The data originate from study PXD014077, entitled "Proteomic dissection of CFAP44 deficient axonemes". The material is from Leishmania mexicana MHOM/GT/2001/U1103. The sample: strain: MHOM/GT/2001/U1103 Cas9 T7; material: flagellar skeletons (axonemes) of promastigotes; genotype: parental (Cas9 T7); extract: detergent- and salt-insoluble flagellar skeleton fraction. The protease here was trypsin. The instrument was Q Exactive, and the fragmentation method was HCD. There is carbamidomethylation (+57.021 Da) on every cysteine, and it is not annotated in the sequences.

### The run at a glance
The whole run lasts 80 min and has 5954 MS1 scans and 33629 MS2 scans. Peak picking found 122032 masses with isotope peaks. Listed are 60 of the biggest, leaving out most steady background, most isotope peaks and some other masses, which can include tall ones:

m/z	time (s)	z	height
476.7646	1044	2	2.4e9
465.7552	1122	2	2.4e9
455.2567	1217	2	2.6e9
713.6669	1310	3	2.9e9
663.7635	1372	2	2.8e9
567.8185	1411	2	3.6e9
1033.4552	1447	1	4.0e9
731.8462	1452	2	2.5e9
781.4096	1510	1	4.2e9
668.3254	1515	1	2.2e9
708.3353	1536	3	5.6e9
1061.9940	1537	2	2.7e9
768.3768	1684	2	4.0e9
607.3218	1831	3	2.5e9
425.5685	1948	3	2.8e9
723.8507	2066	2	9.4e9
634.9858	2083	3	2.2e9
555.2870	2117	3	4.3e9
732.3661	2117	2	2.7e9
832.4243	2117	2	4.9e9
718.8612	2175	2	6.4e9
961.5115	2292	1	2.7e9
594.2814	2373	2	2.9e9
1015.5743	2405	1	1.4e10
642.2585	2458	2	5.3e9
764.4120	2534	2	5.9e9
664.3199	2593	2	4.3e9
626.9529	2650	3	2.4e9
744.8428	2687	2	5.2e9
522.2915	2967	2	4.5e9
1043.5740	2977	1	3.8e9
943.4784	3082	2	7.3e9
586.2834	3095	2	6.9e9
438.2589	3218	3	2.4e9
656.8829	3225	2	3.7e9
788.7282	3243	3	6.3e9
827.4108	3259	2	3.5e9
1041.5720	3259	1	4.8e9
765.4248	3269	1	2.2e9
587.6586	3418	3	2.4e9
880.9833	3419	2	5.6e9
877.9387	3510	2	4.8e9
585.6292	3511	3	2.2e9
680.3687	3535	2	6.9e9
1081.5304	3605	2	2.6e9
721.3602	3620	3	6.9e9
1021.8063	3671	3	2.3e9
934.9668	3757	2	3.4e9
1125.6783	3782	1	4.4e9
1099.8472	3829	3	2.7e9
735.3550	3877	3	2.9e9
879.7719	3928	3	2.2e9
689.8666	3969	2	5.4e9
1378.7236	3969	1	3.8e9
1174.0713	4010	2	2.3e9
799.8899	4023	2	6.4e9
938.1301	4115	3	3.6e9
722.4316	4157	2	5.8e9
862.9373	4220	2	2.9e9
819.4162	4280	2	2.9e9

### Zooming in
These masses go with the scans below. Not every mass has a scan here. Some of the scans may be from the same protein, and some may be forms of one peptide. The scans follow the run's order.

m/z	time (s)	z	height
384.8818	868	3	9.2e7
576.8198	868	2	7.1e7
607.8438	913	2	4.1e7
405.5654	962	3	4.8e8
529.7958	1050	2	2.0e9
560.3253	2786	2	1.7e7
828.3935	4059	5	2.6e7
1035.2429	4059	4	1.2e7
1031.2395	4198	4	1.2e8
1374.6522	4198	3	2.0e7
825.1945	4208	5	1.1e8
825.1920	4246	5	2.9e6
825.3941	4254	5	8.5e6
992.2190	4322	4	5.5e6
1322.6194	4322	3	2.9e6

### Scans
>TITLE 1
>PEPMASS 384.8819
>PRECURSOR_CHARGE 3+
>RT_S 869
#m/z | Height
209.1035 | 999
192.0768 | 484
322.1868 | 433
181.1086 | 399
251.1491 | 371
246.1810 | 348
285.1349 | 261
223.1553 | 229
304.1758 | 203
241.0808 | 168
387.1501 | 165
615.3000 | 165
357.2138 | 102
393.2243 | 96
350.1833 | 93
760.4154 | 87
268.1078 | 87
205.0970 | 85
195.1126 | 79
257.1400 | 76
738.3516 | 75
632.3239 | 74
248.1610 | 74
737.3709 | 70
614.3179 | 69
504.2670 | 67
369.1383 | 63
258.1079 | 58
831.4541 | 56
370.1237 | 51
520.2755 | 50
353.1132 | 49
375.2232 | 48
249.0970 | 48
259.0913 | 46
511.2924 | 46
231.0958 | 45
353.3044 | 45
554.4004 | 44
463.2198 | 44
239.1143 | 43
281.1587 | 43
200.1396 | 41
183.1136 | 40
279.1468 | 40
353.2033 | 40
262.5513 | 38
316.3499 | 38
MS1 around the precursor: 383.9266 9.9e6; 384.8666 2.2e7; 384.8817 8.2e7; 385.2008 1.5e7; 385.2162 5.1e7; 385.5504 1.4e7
First choice: AHLAKQEEVK, good, 90%
Fragment assignments:
a2: 181.1086
int AK: 200.1396
b2: 209.1035
int HL-CO: 223.1553
int EE-CO: 231.0958
int EE-H2O: 241.0808
y2: 246.1810
int HL: 251.1491
int QE: 258.1079
int EE: 259.0913
b3-H2O: 304.1758
b3: 322.1868
y3-H2O: 357.2138
int QEE-H2O: 369.1383
y3: 375.2232
int QEE: 387.1501
b4: 393.2243
y4: 504.2670
y5-H2O: 614.3179
y5-NH3: 615.3000
y5: 632.3239
y6: 760.4154
y7: 831.4541

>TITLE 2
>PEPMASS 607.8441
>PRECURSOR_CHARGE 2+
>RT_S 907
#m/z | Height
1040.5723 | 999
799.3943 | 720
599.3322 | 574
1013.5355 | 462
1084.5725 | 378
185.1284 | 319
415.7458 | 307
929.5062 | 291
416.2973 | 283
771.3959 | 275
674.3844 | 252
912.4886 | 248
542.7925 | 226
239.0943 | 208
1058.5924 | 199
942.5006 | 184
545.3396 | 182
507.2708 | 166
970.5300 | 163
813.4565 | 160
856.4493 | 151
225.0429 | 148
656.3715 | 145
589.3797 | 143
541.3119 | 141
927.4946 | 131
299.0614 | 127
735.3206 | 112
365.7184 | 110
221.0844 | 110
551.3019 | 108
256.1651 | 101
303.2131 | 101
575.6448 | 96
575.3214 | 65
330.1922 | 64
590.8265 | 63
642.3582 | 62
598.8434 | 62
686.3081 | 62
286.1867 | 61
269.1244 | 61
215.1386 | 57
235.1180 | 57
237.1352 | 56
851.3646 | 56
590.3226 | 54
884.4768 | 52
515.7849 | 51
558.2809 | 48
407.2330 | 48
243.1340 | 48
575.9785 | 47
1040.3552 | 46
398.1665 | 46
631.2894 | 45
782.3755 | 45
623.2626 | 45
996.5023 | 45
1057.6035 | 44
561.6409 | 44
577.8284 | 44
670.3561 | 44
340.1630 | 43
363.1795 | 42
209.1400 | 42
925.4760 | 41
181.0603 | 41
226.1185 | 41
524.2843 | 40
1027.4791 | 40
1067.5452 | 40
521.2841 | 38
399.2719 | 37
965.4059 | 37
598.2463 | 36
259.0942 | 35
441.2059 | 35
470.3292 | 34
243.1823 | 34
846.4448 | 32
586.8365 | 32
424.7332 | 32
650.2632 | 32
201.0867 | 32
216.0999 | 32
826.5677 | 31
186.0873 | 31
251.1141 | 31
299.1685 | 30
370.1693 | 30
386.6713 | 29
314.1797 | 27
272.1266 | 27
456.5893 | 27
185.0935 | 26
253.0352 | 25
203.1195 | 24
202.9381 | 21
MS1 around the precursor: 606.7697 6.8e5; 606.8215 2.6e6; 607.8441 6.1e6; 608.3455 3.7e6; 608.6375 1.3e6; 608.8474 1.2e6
First choice: IAAEREELKR, tentative, 50%; else IAAEREEIKR, tentative, 50%
Mass alone cannot separate the I and L versions.
Fragment assignments (top candidate):
b2: 185.1284
int AE: 201.0867
int EL-CO: 215.1386
int EL: 243.1340
b3: 256.1651
int EE: 259.0942
y2-NH3: 286.1867
y2: 303.2131
y3-NH3: 399.2719
y6-NH3++: 407.2330
y6++: 415.7458
y3: 416.2973
y8-NH3++: 507.2708
y8++: 515.7849
b5-NH3: 524.2843
b5: 541.3119
y9-NH3++: 542.7925
y4: 545.3396
y9++: 551.3019
p-H2O++: 598.8434
p-NH3++: 599.3322
a6: 642.3582
y5-H2O: 656.3715
b6: 670.3561
y5: 674.3844
a7: 771.3959
b7: 799.3943
y6-NH3: 813.4565
y7-NH3: 942.5006
y8-NH3: 1013.5355
b9: 1040.5723
y9-NH3: 1084.5725

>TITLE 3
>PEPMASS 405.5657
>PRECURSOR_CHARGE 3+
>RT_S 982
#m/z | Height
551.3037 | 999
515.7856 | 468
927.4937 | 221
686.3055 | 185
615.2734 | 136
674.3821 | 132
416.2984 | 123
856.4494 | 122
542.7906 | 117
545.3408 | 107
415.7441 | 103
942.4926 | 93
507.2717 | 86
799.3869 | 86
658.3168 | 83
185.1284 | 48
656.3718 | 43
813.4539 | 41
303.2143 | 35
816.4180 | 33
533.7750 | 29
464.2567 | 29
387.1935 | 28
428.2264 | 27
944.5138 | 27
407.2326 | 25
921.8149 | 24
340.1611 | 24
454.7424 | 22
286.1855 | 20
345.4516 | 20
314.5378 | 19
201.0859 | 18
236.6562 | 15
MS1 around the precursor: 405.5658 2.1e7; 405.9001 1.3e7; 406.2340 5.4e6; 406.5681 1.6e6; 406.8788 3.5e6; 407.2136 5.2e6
First choice: IAAEREELKR, tentative, 50%; else IAAEREEIKR, tentative, 50%
Mass alone cannot separate the I and L versions.
Fragment assignments (top candidate):
b2: 185.1284
int AE: 201.0859
y2-NH3: 286.1855
y2: 303.2143
y6-NH3++: 407.2326
y6++: 415.7441
y3: 416.2984
int AAER: 428.2264
y8-NH3++: 507.2717
y8++: 515.7856
y9-NH3++: 542.7906
y4: 545.3408
y9++: 551.3037
y5-H2O: 656.3718
y5: 674.3821
b7: 799.3869
y6-NH3: 813.4539
y7-NH3: 942.4926

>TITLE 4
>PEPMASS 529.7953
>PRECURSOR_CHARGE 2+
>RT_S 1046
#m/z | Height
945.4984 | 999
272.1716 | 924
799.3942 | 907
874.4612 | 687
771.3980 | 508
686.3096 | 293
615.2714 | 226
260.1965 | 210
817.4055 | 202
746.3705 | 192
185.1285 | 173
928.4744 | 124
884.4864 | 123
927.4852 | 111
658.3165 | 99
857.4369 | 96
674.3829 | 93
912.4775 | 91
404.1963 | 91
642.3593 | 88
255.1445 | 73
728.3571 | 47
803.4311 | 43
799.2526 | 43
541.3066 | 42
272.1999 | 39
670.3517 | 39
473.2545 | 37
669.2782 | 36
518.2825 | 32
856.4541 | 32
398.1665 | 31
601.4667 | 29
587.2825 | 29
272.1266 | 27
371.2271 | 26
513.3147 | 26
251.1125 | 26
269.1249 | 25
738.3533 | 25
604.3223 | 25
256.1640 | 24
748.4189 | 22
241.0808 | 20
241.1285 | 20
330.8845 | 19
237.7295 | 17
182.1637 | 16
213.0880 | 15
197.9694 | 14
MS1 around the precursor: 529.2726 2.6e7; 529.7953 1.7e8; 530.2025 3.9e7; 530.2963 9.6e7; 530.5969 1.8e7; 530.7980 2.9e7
First choice: IAAEREELK, tentative, 50%; else IAAEREEIK, tentative, 50%
Mass alone cannot separate the I and L versions.
Fragment assignments (top candidate):
b2: 185.1285
b3: 256.1640
y2: 260.1965
y3-H2O: 371.2271
y8++: 473.2545
a5: 513.3147
y4: 518.2825
b5: 541.3066
a6: 642.3593
b6: 670.3517
y5: 674.3829
a7: 771.3980
b7: 799.3942
y6: 803.4311
y7-H2O: 856.4541
y7-NH3: 857.4369
y7: 874.4612
a8: 884.4864
b8: 912.4775
y8-H2O: 927.4852
y8-NH3: 928.4744
y8: 945.4984

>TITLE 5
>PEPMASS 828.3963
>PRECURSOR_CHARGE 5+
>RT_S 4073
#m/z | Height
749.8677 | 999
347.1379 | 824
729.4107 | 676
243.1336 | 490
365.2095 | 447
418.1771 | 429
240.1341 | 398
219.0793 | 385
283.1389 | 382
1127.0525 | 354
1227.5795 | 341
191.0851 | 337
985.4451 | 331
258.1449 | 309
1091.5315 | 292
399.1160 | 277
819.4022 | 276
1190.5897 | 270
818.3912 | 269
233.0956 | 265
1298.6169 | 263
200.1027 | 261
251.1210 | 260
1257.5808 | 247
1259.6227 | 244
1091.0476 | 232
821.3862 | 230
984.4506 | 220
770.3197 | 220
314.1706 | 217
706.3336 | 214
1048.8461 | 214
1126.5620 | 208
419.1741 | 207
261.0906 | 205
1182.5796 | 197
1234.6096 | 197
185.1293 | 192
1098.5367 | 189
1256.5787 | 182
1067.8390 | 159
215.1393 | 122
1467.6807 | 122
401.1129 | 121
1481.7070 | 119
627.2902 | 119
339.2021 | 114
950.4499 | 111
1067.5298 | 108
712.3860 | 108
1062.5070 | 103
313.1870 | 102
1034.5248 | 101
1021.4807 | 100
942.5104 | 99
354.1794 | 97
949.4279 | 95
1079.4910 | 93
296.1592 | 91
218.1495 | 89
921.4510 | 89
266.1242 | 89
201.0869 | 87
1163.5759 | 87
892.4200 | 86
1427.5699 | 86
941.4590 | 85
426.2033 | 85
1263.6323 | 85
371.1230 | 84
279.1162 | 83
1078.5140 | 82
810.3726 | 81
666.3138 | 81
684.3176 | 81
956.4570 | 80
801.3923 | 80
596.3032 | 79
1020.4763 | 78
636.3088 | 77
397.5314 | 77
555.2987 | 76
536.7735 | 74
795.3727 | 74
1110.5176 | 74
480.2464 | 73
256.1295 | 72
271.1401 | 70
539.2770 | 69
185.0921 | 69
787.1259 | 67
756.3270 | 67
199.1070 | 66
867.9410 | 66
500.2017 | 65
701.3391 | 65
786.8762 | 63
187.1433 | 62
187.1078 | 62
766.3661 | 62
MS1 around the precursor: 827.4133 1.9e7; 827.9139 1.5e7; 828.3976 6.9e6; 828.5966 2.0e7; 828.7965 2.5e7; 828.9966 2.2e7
First choice: M[Oxidation]AQALEMFGPTEDALHQAGIEFVHPAEEVEDGNLNRR, good, 90%
Fragment assignments:
a2: 191.0851
b2: 219.0793
int GPT: 256.1295
int AQA: 271.1401
b3-CH4SO: 283.1389
int ALE-H2O: 296.1592
int QAL: 313.1870
int ALE: 314.1706
b3: 347.1379
b4-CH4SO: 354.1794
y6++: 365.2095
b4: 418.1771
y9++: 536.7735
b6-CH4SO: 596.3032
y12++: 701.3391
y6-NH3: 712.3860
y6: 729.4107
y13++: 749.8677
y14++: 818.3912
y15++: 867.9410
y16++: 941.4590
y8-NH3: 956.4570
y18++: 1062.5070
y29+++: 1067.5298
y19++: 1091.0476
y20++: 1126.5620
y21++: 1190.5897
y13-NH3: 1481.7070

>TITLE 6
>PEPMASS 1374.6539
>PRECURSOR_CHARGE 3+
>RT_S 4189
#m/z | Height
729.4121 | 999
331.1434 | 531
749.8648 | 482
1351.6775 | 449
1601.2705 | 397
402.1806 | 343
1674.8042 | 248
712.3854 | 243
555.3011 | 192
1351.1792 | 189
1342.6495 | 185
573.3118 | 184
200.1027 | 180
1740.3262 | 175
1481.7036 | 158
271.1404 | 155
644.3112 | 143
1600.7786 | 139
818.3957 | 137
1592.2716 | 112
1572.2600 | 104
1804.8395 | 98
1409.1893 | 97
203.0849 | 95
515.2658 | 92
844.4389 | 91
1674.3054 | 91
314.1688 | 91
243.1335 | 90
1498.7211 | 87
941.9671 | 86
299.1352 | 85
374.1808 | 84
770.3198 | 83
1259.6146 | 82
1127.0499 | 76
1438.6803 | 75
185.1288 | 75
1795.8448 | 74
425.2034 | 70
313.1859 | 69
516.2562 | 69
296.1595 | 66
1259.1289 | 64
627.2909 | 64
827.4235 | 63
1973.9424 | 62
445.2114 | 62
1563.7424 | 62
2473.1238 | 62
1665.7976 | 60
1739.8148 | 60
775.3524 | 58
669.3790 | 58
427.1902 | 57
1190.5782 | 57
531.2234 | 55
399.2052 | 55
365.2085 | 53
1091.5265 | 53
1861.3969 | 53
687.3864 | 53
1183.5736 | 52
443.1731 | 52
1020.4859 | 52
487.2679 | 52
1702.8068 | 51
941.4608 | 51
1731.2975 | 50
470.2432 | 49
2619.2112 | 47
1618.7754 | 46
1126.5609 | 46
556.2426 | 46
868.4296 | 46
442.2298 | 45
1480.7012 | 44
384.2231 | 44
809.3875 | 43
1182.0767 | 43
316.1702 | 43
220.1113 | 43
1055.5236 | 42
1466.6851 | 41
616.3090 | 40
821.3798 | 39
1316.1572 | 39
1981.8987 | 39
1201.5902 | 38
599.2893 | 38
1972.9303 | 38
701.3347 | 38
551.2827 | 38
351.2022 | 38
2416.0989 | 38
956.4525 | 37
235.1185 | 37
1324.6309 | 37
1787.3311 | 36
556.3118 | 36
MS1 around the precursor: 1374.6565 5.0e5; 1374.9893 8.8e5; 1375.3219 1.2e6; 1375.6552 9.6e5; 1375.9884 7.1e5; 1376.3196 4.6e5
Compared with scan 5, the neutral mass is about 16.01 Da lighter. Shared peaks include that scan's y6, y6++, y12++, y13++, y14++, y16++, y20++ and y21++. Moved by the same mass: that scan's b4 to 402.1806.
First choice: MAQALEMFGPTEDALHQAGIEFVHPAEEVEDGNLNRR, firm, 99%
Fragment assignments:
int AL: 185.1288
int AQ: 200.1027
b2: 203.0849
int HP: 235.1185
int LE: 243.1335
int AQA: 271.1404
int ALE-H2O: 296.1595
int QAL: 313.1859
int ALE: 314.1688
b3: 331.1434
y6++: 365.2085
int AQAL: 384.2231
b4: 402.1806
int QALE: 442.2298
int ALEM: 445.2114
a5: 487.2679
b5: 515.2658
a6: 616.3090
b6-NH3: 627.2909
b6: 644.3112
y12++: 701.3347
y6-NH3: 712.3854
y6: 729.4121
y13++: 749.8648
b7: 775.3524
y14-H2O++: 809.3875
y14++: 818.3957
y7-NH3: 827.4235
y7: 844.4389
y16++: 941.4608
y16++ isotope: 941.9671
y8-NH3: 956.4525
y9-NH3: 1055.5236
y20++: 1126.5609
y21-NH3++: 1182.0767
y10-H2O: 1183.5736
y21++: 1190.5782
y10: 1201.5902
y22++: 1259.1289
y24-NH3++: 1342.6495
y24++: 1351.1792
y24++ isotope: 1351.6775
y13-H2O: 1480.7012
y13-NH3: 1481.7036
y13: 1498.7211
y28-NH3++: 1563.7424
y28++: 1572.2600
y29-NH3++: 1592.2716
y29++: 1600.7786
y29++ isotope: 1601.2705
y14-NH3: 1618.7754
y30-NH3++: 1665.7976
y30++: 1674.3054
y30++ isotope: 1674.8042
y31-NH3++: 1731.2975
y31++: 1739.8148
y31++ isotope: 1740.3262
y32-NH3++: 1795.8448
b19-NH3: 1981.8987

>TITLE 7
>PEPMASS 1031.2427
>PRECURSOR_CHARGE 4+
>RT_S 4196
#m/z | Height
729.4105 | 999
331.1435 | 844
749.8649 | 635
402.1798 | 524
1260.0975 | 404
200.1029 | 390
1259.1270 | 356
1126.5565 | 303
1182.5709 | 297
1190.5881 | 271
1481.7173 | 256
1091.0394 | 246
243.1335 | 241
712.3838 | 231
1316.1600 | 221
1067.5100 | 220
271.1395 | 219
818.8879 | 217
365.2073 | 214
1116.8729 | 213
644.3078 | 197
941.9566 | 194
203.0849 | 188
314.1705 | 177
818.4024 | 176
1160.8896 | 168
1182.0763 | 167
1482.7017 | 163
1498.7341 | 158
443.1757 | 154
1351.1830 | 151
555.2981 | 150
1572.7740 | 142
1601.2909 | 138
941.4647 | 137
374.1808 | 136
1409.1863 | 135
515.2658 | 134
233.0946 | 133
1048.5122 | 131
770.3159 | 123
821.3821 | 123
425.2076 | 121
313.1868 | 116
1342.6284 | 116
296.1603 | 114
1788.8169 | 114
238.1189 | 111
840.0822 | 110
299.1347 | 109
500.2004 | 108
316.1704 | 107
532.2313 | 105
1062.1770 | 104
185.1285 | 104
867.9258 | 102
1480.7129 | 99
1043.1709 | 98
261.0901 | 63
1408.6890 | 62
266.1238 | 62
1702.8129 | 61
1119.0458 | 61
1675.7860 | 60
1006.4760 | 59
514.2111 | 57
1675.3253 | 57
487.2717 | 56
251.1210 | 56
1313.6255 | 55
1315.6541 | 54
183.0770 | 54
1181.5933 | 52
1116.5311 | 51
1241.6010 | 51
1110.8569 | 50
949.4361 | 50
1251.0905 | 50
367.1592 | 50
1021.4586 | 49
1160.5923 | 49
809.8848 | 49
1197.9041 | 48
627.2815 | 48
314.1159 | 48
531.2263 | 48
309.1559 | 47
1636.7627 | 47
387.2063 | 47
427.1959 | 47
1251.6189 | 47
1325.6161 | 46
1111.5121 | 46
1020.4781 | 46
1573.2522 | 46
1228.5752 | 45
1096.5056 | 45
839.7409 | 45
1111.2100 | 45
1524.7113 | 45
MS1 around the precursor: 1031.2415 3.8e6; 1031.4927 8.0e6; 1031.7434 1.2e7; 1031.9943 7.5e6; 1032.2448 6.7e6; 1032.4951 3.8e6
Same neutral mass as scan 6, in a different charge state and at about the same time. Shared peaks include scan 6's y13, y13++, y14++, y16++, y20++, y21++, y22++ and y24++.
First choice: MAQALEMFGPTEDALHQAGIEFVHPAEEVEDGNLNRR, firm, 99%
Fragment assignments:
int AL: 185.1285
int AQ: 200.1029
b2: 203.0849
int EM-CO: 233.0946
int LE: 243.1335
int EM: 261.0901
int HQ: 266.1238
int AQA: 271.1395
int ALE-H2O: 296.1603
int QAL: 313.1868
b3-NH3: 314.1159
int ALE: 314.1705
b3: 331.1435
y6++: 365.2073
b4: 402.1798
int PTED: 443.1757
a5: 487.2717
int PTEDA: 514.2111
b5: 515.2658
b6-NH3: 627.2815
b6: 644.3078
y6-NH3: 712.3838
y6: 729.4105
y13++: 749.8649
y14-NH3++: 809.8848
y14++: 818.4024
y22+++: 839.7409
y22+++ isotope: 840.0822
y15++: 867.9258
y16++: 941.4647
y28+++: 1048.5122
y29+++: 1067.5100
y19++: 1091.0394
y30+++: 1116.5311
y20++: 1126.5565
y21-H2O++: 1181.5933
y21-NH3++: 1182.0763
y21-NH3++ isotope: 1182.5709
y21++: 1190.5881
y22++: 1259.1270
y11-NH3: 1313.6255
y23++: 1315.6541
y24++: 1351.1830
y25++: 1408.6890
y25++ isotope: 1409.1863
y13-H2O: 1480.7129
y13-NH3: 1481.7173
y13: 1498.7341

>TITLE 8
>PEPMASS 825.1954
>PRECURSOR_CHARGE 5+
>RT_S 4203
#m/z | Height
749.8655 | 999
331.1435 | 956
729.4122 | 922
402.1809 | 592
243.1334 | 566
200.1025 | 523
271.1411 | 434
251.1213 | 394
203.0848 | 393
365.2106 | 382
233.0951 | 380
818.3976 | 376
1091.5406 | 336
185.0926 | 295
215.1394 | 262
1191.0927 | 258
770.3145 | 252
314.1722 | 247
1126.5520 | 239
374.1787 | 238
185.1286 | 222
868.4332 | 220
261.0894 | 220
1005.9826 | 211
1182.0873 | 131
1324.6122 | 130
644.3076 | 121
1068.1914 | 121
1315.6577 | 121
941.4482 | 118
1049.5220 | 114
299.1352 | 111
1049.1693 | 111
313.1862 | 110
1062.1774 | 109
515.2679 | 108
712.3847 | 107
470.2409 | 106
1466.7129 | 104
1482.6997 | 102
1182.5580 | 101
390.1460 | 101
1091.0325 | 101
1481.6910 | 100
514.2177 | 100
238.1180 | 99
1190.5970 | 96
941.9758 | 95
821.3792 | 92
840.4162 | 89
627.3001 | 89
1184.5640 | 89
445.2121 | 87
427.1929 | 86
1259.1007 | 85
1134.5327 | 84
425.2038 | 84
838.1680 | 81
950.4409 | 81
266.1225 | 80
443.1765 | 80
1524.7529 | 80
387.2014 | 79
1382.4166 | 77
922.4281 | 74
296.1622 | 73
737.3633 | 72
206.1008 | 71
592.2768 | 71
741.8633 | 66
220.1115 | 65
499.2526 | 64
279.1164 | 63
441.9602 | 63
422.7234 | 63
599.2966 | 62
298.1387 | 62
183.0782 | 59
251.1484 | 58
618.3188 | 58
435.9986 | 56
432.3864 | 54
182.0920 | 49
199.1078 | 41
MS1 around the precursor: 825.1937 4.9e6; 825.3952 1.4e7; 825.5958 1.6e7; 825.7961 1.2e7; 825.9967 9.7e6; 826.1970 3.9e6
The same neutral mass as scan 6, in a different charge state and at about the same time. Shared peaks include scan 6's b6, y6, y6++, y13++, y14++, y16++, y20++ and y21++.
First choice: MAQALEMFGPTEDALHQAGIEFVHPAEEVEDGNLNRR, good, 90%
Fragment assignments:
int AL: 185.1286
int PT: 199.1078
int AQ: 200.1025
b2: 203.0848
int LE-CO: 215.1394
int EM-CO: 233.0951
int LE: 243.1334
int MF-CO: 251.1213
int LH: 251.1484
int EM: 261.0894
int HQ: 266.1225
int AQA: 271.1411
int MF: 279.1164
int ALE-H2O: 296.1622
int PAE: 298.1387
int QAL: 313.1862
int ALE: 314.1722
b3: 331.1435
y6++: 365.2106
b4: 402.1809
y7++: 422.7234
int PTED: 443.1765
int ALEM: 445.2121
int PTEDA: 514.2177
b5: 515.2679
int PTEDAL: 627.3001
b6: 644.3076
y6-NH3: 712.3847
y6: 729.4122
y13++: 749.8655
y14++: 818.3976
b8: 922.4281
y16++: 941.4482
y17++: 1005.9826
y19++: 1091.0325
y20++: 1126.5520
y21-NH3++: 1182.0873
y10-NH3: 1184.5640
y21++: 1190.5970
y21++ isotope: 1191.0927
y22++: 1259.1007
y23++: 1315.6577
y13-NH3: 1481.6910
y13-NH3 isotope: 1482.6997

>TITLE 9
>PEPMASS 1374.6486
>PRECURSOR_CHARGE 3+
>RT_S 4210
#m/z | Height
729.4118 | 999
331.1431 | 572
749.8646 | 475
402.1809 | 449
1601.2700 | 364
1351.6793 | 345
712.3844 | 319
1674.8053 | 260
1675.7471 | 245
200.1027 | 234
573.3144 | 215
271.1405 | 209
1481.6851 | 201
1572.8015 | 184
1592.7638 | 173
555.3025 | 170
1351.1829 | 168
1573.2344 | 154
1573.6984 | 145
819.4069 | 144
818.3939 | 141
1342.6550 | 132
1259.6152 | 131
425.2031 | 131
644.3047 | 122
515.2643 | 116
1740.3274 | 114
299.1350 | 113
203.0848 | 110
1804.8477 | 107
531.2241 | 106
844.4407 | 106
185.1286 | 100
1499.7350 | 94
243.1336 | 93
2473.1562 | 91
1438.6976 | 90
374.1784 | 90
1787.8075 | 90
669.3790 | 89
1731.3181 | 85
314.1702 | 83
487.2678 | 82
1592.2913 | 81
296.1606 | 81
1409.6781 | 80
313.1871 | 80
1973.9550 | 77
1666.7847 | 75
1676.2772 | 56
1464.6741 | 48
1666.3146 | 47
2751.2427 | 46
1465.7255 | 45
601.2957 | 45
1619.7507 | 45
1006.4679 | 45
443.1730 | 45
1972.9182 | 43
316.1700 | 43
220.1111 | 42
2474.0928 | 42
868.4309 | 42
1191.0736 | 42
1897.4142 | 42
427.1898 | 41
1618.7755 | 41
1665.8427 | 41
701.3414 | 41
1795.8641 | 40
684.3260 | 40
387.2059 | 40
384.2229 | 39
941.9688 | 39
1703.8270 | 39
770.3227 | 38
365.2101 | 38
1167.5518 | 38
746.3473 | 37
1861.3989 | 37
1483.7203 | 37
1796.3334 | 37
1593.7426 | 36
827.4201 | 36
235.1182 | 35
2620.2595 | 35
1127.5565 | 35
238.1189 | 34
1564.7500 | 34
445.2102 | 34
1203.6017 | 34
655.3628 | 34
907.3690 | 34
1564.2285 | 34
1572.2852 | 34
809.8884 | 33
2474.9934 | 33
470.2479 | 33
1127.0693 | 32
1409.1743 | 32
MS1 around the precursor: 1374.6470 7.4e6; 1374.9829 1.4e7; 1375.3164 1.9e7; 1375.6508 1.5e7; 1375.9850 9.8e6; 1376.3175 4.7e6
Same precursor as scan 6 and at about the same time. Shared peaks include that scan's b6, y6, y6++, y7, y12++, y13++, y14++ and y24++.
First choice: MAQALEMFGPTEDALHQAGIEFVHPAEEVEDGNLNRR, good, 90%
Fragment assignments:
int AL: 185.1286
int AQ: 200.1027
b2: 203.0848
int HP: 235.1182
int LE: 243.1336
int AQA: 271.1405
int ALE-H2O: 296.1606
int QAL: 313.1871
int ALE: 314.1702
b3: 331.1431
y6++: 365.2101
int AQAL: 384.2229
b4: 402.1809
int ALEM: 445.2102
a5: 487.2678
b5: 515.2643
y10++: 601.2957
b6: 644.3047
y5-NH3: 655.3628
y12++: 701.3414
y6-NH3: 712.3844
y6: 729.4118
y13++: 749.8646
y14-NH3++: 809.8884
y14++: 818.3939
y7-NH3: 827.4201
y7: 844.4407
y24-NH3++: 1342.6550
y24++: 1351.1829
y24++ isotope: 1351.6793
y13-NH3: 1481.6851
y14-NH3: 1618.7755
y31-NH3++: 1731.3181

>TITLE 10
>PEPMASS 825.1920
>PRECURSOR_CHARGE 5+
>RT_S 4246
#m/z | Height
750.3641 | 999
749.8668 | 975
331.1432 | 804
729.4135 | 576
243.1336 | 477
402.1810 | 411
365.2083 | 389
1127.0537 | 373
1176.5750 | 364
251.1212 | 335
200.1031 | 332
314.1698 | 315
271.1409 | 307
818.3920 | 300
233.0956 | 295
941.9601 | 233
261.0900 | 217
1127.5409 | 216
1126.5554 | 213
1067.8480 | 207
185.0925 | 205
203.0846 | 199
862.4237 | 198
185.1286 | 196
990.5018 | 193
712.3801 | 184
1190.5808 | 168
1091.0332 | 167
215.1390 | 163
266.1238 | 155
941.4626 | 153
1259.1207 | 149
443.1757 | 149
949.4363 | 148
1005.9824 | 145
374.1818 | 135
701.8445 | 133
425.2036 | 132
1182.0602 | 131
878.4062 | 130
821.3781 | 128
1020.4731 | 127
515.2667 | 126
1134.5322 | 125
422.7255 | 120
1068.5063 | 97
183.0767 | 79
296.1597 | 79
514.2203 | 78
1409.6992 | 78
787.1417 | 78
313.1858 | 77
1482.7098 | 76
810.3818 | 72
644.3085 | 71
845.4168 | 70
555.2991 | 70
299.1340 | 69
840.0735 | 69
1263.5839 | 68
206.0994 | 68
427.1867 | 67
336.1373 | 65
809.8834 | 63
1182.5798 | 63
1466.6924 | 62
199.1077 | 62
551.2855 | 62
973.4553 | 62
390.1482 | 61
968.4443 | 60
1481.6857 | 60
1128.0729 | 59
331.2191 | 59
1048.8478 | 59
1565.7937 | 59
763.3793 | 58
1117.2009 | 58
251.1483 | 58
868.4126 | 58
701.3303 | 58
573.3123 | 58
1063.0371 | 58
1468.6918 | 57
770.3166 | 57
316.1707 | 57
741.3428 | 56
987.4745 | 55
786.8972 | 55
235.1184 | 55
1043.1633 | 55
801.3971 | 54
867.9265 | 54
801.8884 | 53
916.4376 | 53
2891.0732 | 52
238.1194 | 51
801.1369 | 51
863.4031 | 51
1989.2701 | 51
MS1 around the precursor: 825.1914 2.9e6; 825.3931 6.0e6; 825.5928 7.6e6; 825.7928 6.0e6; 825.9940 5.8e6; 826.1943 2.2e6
Same neutral mass as scan 9, at another charge. Shared peaks include scan 9's b4, b5, b6, y6, y6++, y12++, y13++ and y14++.
First choice: MAQALEMFGPTEDALHQAGIEFVHPAEEVEDGNLNRR, firm, 99%
Fragment assignments:
b2: 203.0846
int AQA: 271.1409
int ALE-H2O: 296.1597
int QAL: 313.1858
int ALE: 314.1698
b3: 331.1432
y2: 331.2191
int MFG: 336.1373
y6++: 365.2083
b4: 402.1810
y7++: 422.7255
int PTED: 443.1757
b5: 515.2667
b6: 644.3085
y12++: 701.3303
y6-NH3: 712.3801
y6: 729.4135
y13-NH3++: 741.3428
y13++: 749.8668
y13++ isotope: 750.3641
y14-NH3++: 809.8834
y14-NH3++ isotope: 810.3818
y14++: 818.3920
y15++: 867.9265
y16++: 941.4626
y16++ isotope: 941.9601
y17++: 1005.9824
y19++: 1091.0332
y20++: 1126.5554
y20++ isotope: 1127.0537
y21-NH3++: 1182.0602
y21++: 1190.5808
y22++: 1259.1207
y13-NH3: 1481.6857

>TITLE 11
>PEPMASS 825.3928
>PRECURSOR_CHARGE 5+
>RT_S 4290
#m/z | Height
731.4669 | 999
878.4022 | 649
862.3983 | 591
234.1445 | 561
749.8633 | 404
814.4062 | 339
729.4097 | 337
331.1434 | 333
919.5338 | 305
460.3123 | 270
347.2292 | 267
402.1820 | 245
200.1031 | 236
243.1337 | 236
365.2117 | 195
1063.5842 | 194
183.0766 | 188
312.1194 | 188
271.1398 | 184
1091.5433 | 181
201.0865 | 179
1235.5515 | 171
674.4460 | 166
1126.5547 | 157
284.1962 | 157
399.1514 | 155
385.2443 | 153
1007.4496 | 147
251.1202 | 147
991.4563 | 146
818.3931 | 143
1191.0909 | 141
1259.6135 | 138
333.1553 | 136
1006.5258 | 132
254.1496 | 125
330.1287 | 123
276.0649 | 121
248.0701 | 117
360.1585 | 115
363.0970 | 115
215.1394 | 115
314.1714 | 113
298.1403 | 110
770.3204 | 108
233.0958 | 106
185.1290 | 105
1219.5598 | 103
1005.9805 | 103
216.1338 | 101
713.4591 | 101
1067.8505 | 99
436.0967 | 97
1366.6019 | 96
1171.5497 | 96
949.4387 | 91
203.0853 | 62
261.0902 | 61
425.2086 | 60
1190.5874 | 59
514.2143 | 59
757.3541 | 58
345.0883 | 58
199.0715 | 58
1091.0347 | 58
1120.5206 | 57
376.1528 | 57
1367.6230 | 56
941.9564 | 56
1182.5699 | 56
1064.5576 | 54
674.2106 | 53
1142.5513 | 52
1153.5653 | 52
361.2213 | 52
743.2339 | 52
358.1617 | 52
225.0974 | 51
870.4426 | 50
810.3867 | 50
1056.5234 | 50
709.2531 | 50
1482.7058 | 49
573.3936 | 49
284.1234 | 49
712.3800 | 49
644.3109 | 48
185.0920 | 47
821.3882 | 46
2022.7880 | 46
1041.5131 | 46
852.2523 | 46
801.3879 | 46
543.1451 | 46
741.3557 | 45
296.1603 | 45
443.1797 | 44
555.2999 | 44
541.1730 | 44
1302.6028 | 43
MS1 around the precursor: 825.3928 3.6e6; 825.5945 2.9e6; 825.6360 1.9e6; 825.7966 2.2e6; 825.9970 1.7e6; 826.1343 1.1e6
First choice: MAQALEMFGPTEDALHQAGIEFVHPAEEVEDGNLNRR via the M+1 peak, tentative, 50%; else MAQALEMFGPTEDALHQ[Deamidated]AGIEFVHPAEEVEDGNLNRR, speculative, 35%
Deamidation and a 13C precursor both add about 1 Da.
Fragment assignments (top candidate):
b2: 203.0853
b3: 331.1434
y6++: 365.2117
b4: 402.1820
b6: 644.3109
y6-NH3: 712.3800
y6: 729.4097
y13-NH3++: 741.3557
y13++: 749.8633
y14++: 818.3931
b19-NH3++: 991.4563
y17++: 1005.9805
y19++: 1091.0347
y19++ isotope: 1091.5433
y20++: 1126.5547
y21++: 1190.5874
y21++ isotope: 1191.0909

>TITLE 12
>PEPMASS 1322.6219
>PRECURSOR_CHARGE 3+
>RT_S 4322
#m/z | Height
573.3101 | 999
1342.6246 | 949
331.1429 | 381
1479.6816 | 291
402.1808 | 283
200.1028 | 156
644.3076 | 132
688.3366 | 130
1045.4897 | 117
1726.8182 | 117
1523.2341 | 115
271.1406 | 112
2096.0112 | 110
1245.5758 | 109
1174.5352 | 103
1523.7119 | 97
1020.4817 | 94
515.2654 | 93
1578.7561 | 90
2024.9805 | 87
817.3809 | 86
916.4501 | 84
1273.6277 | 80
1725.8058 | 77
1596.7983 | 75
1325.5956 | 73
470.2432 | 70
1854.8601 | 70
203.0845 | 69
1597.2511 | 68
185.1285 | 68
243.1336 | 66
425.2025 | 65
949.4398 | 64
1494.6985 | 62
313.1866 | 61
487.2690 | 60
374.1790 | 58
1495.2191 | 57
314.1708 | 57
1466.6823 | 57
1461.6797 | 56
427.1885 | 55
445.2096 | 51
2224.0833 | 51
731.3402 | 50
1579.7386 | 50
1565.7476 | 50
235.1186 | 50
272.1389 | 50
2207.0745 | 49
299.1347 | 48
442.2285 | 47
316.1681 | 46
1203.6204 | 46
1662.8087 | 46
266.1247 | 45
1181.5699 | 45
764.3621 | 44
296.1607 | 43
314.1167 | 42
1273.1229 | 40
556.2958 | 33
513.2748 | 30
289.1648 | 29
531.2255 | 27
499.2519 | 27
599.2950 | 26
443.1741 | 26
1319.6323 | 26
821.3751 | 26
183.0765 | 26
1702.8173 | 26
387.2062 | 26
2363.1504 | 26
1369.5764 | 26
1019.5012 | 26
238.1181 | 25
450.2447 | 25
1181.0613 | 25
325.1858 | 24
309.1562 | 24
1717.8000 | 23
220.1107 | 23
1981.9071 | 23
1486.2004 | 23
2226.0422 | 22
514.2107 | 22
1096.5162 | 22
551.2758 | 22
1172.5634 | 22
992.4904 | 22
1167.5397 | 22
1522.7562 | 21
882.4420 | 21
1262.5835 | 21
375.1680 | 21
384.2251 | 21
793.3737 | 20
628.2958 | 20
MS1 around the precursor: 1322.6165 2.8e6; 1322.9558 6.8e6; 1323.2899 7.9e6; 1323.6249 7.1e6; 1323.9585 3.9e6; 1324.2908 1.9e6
Compared with scan 10, the neutral mass is about 156.08 Da lighter. Recurring here: scan 10's b2, b3, b4, b5 and b6. Moved by the same mass, divided by the ion's charge: that scan's y22++ to 1181.0613 (y21++ here).
First choice: MAQALEMFGPTEDALHQAGIEFVHPAEEVEDGNLNR, firm, 99%
Fragment assignments:
int AL: 185.1285
int AQ: 200.1028
b2: 203.0845
int HP: 235.1186
int LE: 243.1336
int HQ: 266.1247
int AQA: 271.1406
y2-NH3: 272.1389
y2: 289.1648
int ALE-H2O: 296.1607
int QAL: 313.1866
b3-NH3: 314.1167
int ALE: 314.1708
b3: 331.1429
int AQAL: 384.2251
b4: 402.1808
int QALE: 442.2285
int PTED: 443.1741
int ALEM: 445.2096
int ALHQ: 450.2447
a5: 487.2690
int PTEDA: 514.2107
b5: 515.2654
y5: 573.3101
b6: 644.3076
y6: 688.3366
y13-H2O++: 731.3402
y7: 817.3809
y8: 916.4501
y9: 1045.4897
y21-NH3++: 1172.5634
y10: 1174.5352
y21++: 1181.0613
y21++ isotope: 1181.5699
y11: 1245.5758
y23++: 1273.1229
y23++ isotope: 1273.6277
y12-NH3: 1325.5956
y12: 1342.6246
y13-H2O: 1461.6797
y13: 1479.6816
y14: 1578.7561
y31-NH3++: 1717.8000
y15: 1725.8058
y15 isotope: 1726.8182
y16: 1854.8601
y18: 2024.9805
y19: 2096.0112
y20: 2224.0833

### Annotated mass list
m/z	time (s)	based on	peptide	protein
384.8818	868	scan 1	AHLAKQEEVK	Paraflagellar rod protein 2C (E9AQV6)
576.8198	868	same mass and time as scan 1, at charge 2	AHLAKQEEVK	Paraflagellar rod protein 2C (E9AQV6)
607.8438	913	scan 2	IAAEREELKR (I or L uncertain)	Paraflagellar rod protein 2C (E9AQV6)
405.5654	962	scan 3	IAAEREELKR (I or L uncertain)	Paraflagellar rod protein 2C (E9AQV6)
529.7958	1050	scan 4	IAAEREELK (I or L uncertain)	Paraflagellar rod protein 2C (E9AQV6)
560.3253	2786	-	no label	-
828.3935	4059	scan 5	M[Oxidation]AQALEMFGPTEDALHQAGIEFVHPAEEVEDGNLNRR	Paraflagellar rod protein 2C (E9AQV6)
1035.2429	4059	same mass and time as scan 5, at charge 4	M[Oxidation]AQALEMFGPTEDALHQAGIEFVHPAEEVEDGNLNRR	Paraflagellar rod protein 2C (E9AQV6)
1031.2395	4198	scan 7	MAQALEMFGPTEDALHQAGIEFVHPAEEVEDGNLNRR	Paraflagellar rod protein 2C (E9AQV6)
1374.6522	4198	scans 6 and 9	MAQALEMFGPTEDALHQAGIEFVHPAEEVEDGNLNRR	Paraflagellar rod protein 2C (E9AQV6)
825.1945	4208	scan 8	MAQALEMFGPTEDALHQAGIEFVHPAEEVEDGNLNRR	Paraflagellar rod protein 2C (E9AQV6)
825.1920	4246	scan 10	MAQALEMFGPTEDALHQAGIEFVHPAEEVEDGNLNRR	Paraflagellar rod protein 2C (E9AQV6)
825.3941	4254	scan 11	MAQALEMFGPTEDALHQAGIEFVHPAEEVEDGNLNRR via the M+1 peak (uncertain)	Paraflagellar rod protein 2C (E9AQV6)
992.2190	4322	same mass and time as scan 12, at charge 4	MAQALEMFGPTEDALHQAGIEFVHPAEEVEDGNLNR	Paraflagellar rod protein 2C (E9AQV6)
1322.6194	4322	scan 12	MAQALEMFGPTEDALHQAGIEFVHPAEEVEDGNLNR	Paraflagellar rod protein 2C (E9AQV6)

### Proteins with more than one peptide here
- Scans 1, 2, 3, 4, 5, 6, 7, 8, 9, 10, 11 and 12: 5 peptides of Paraflagellar rod protein 2C (LMXM_16_1430, E9AQV6). These scans cover residues 586-622 and 630-649 of its 668 residues.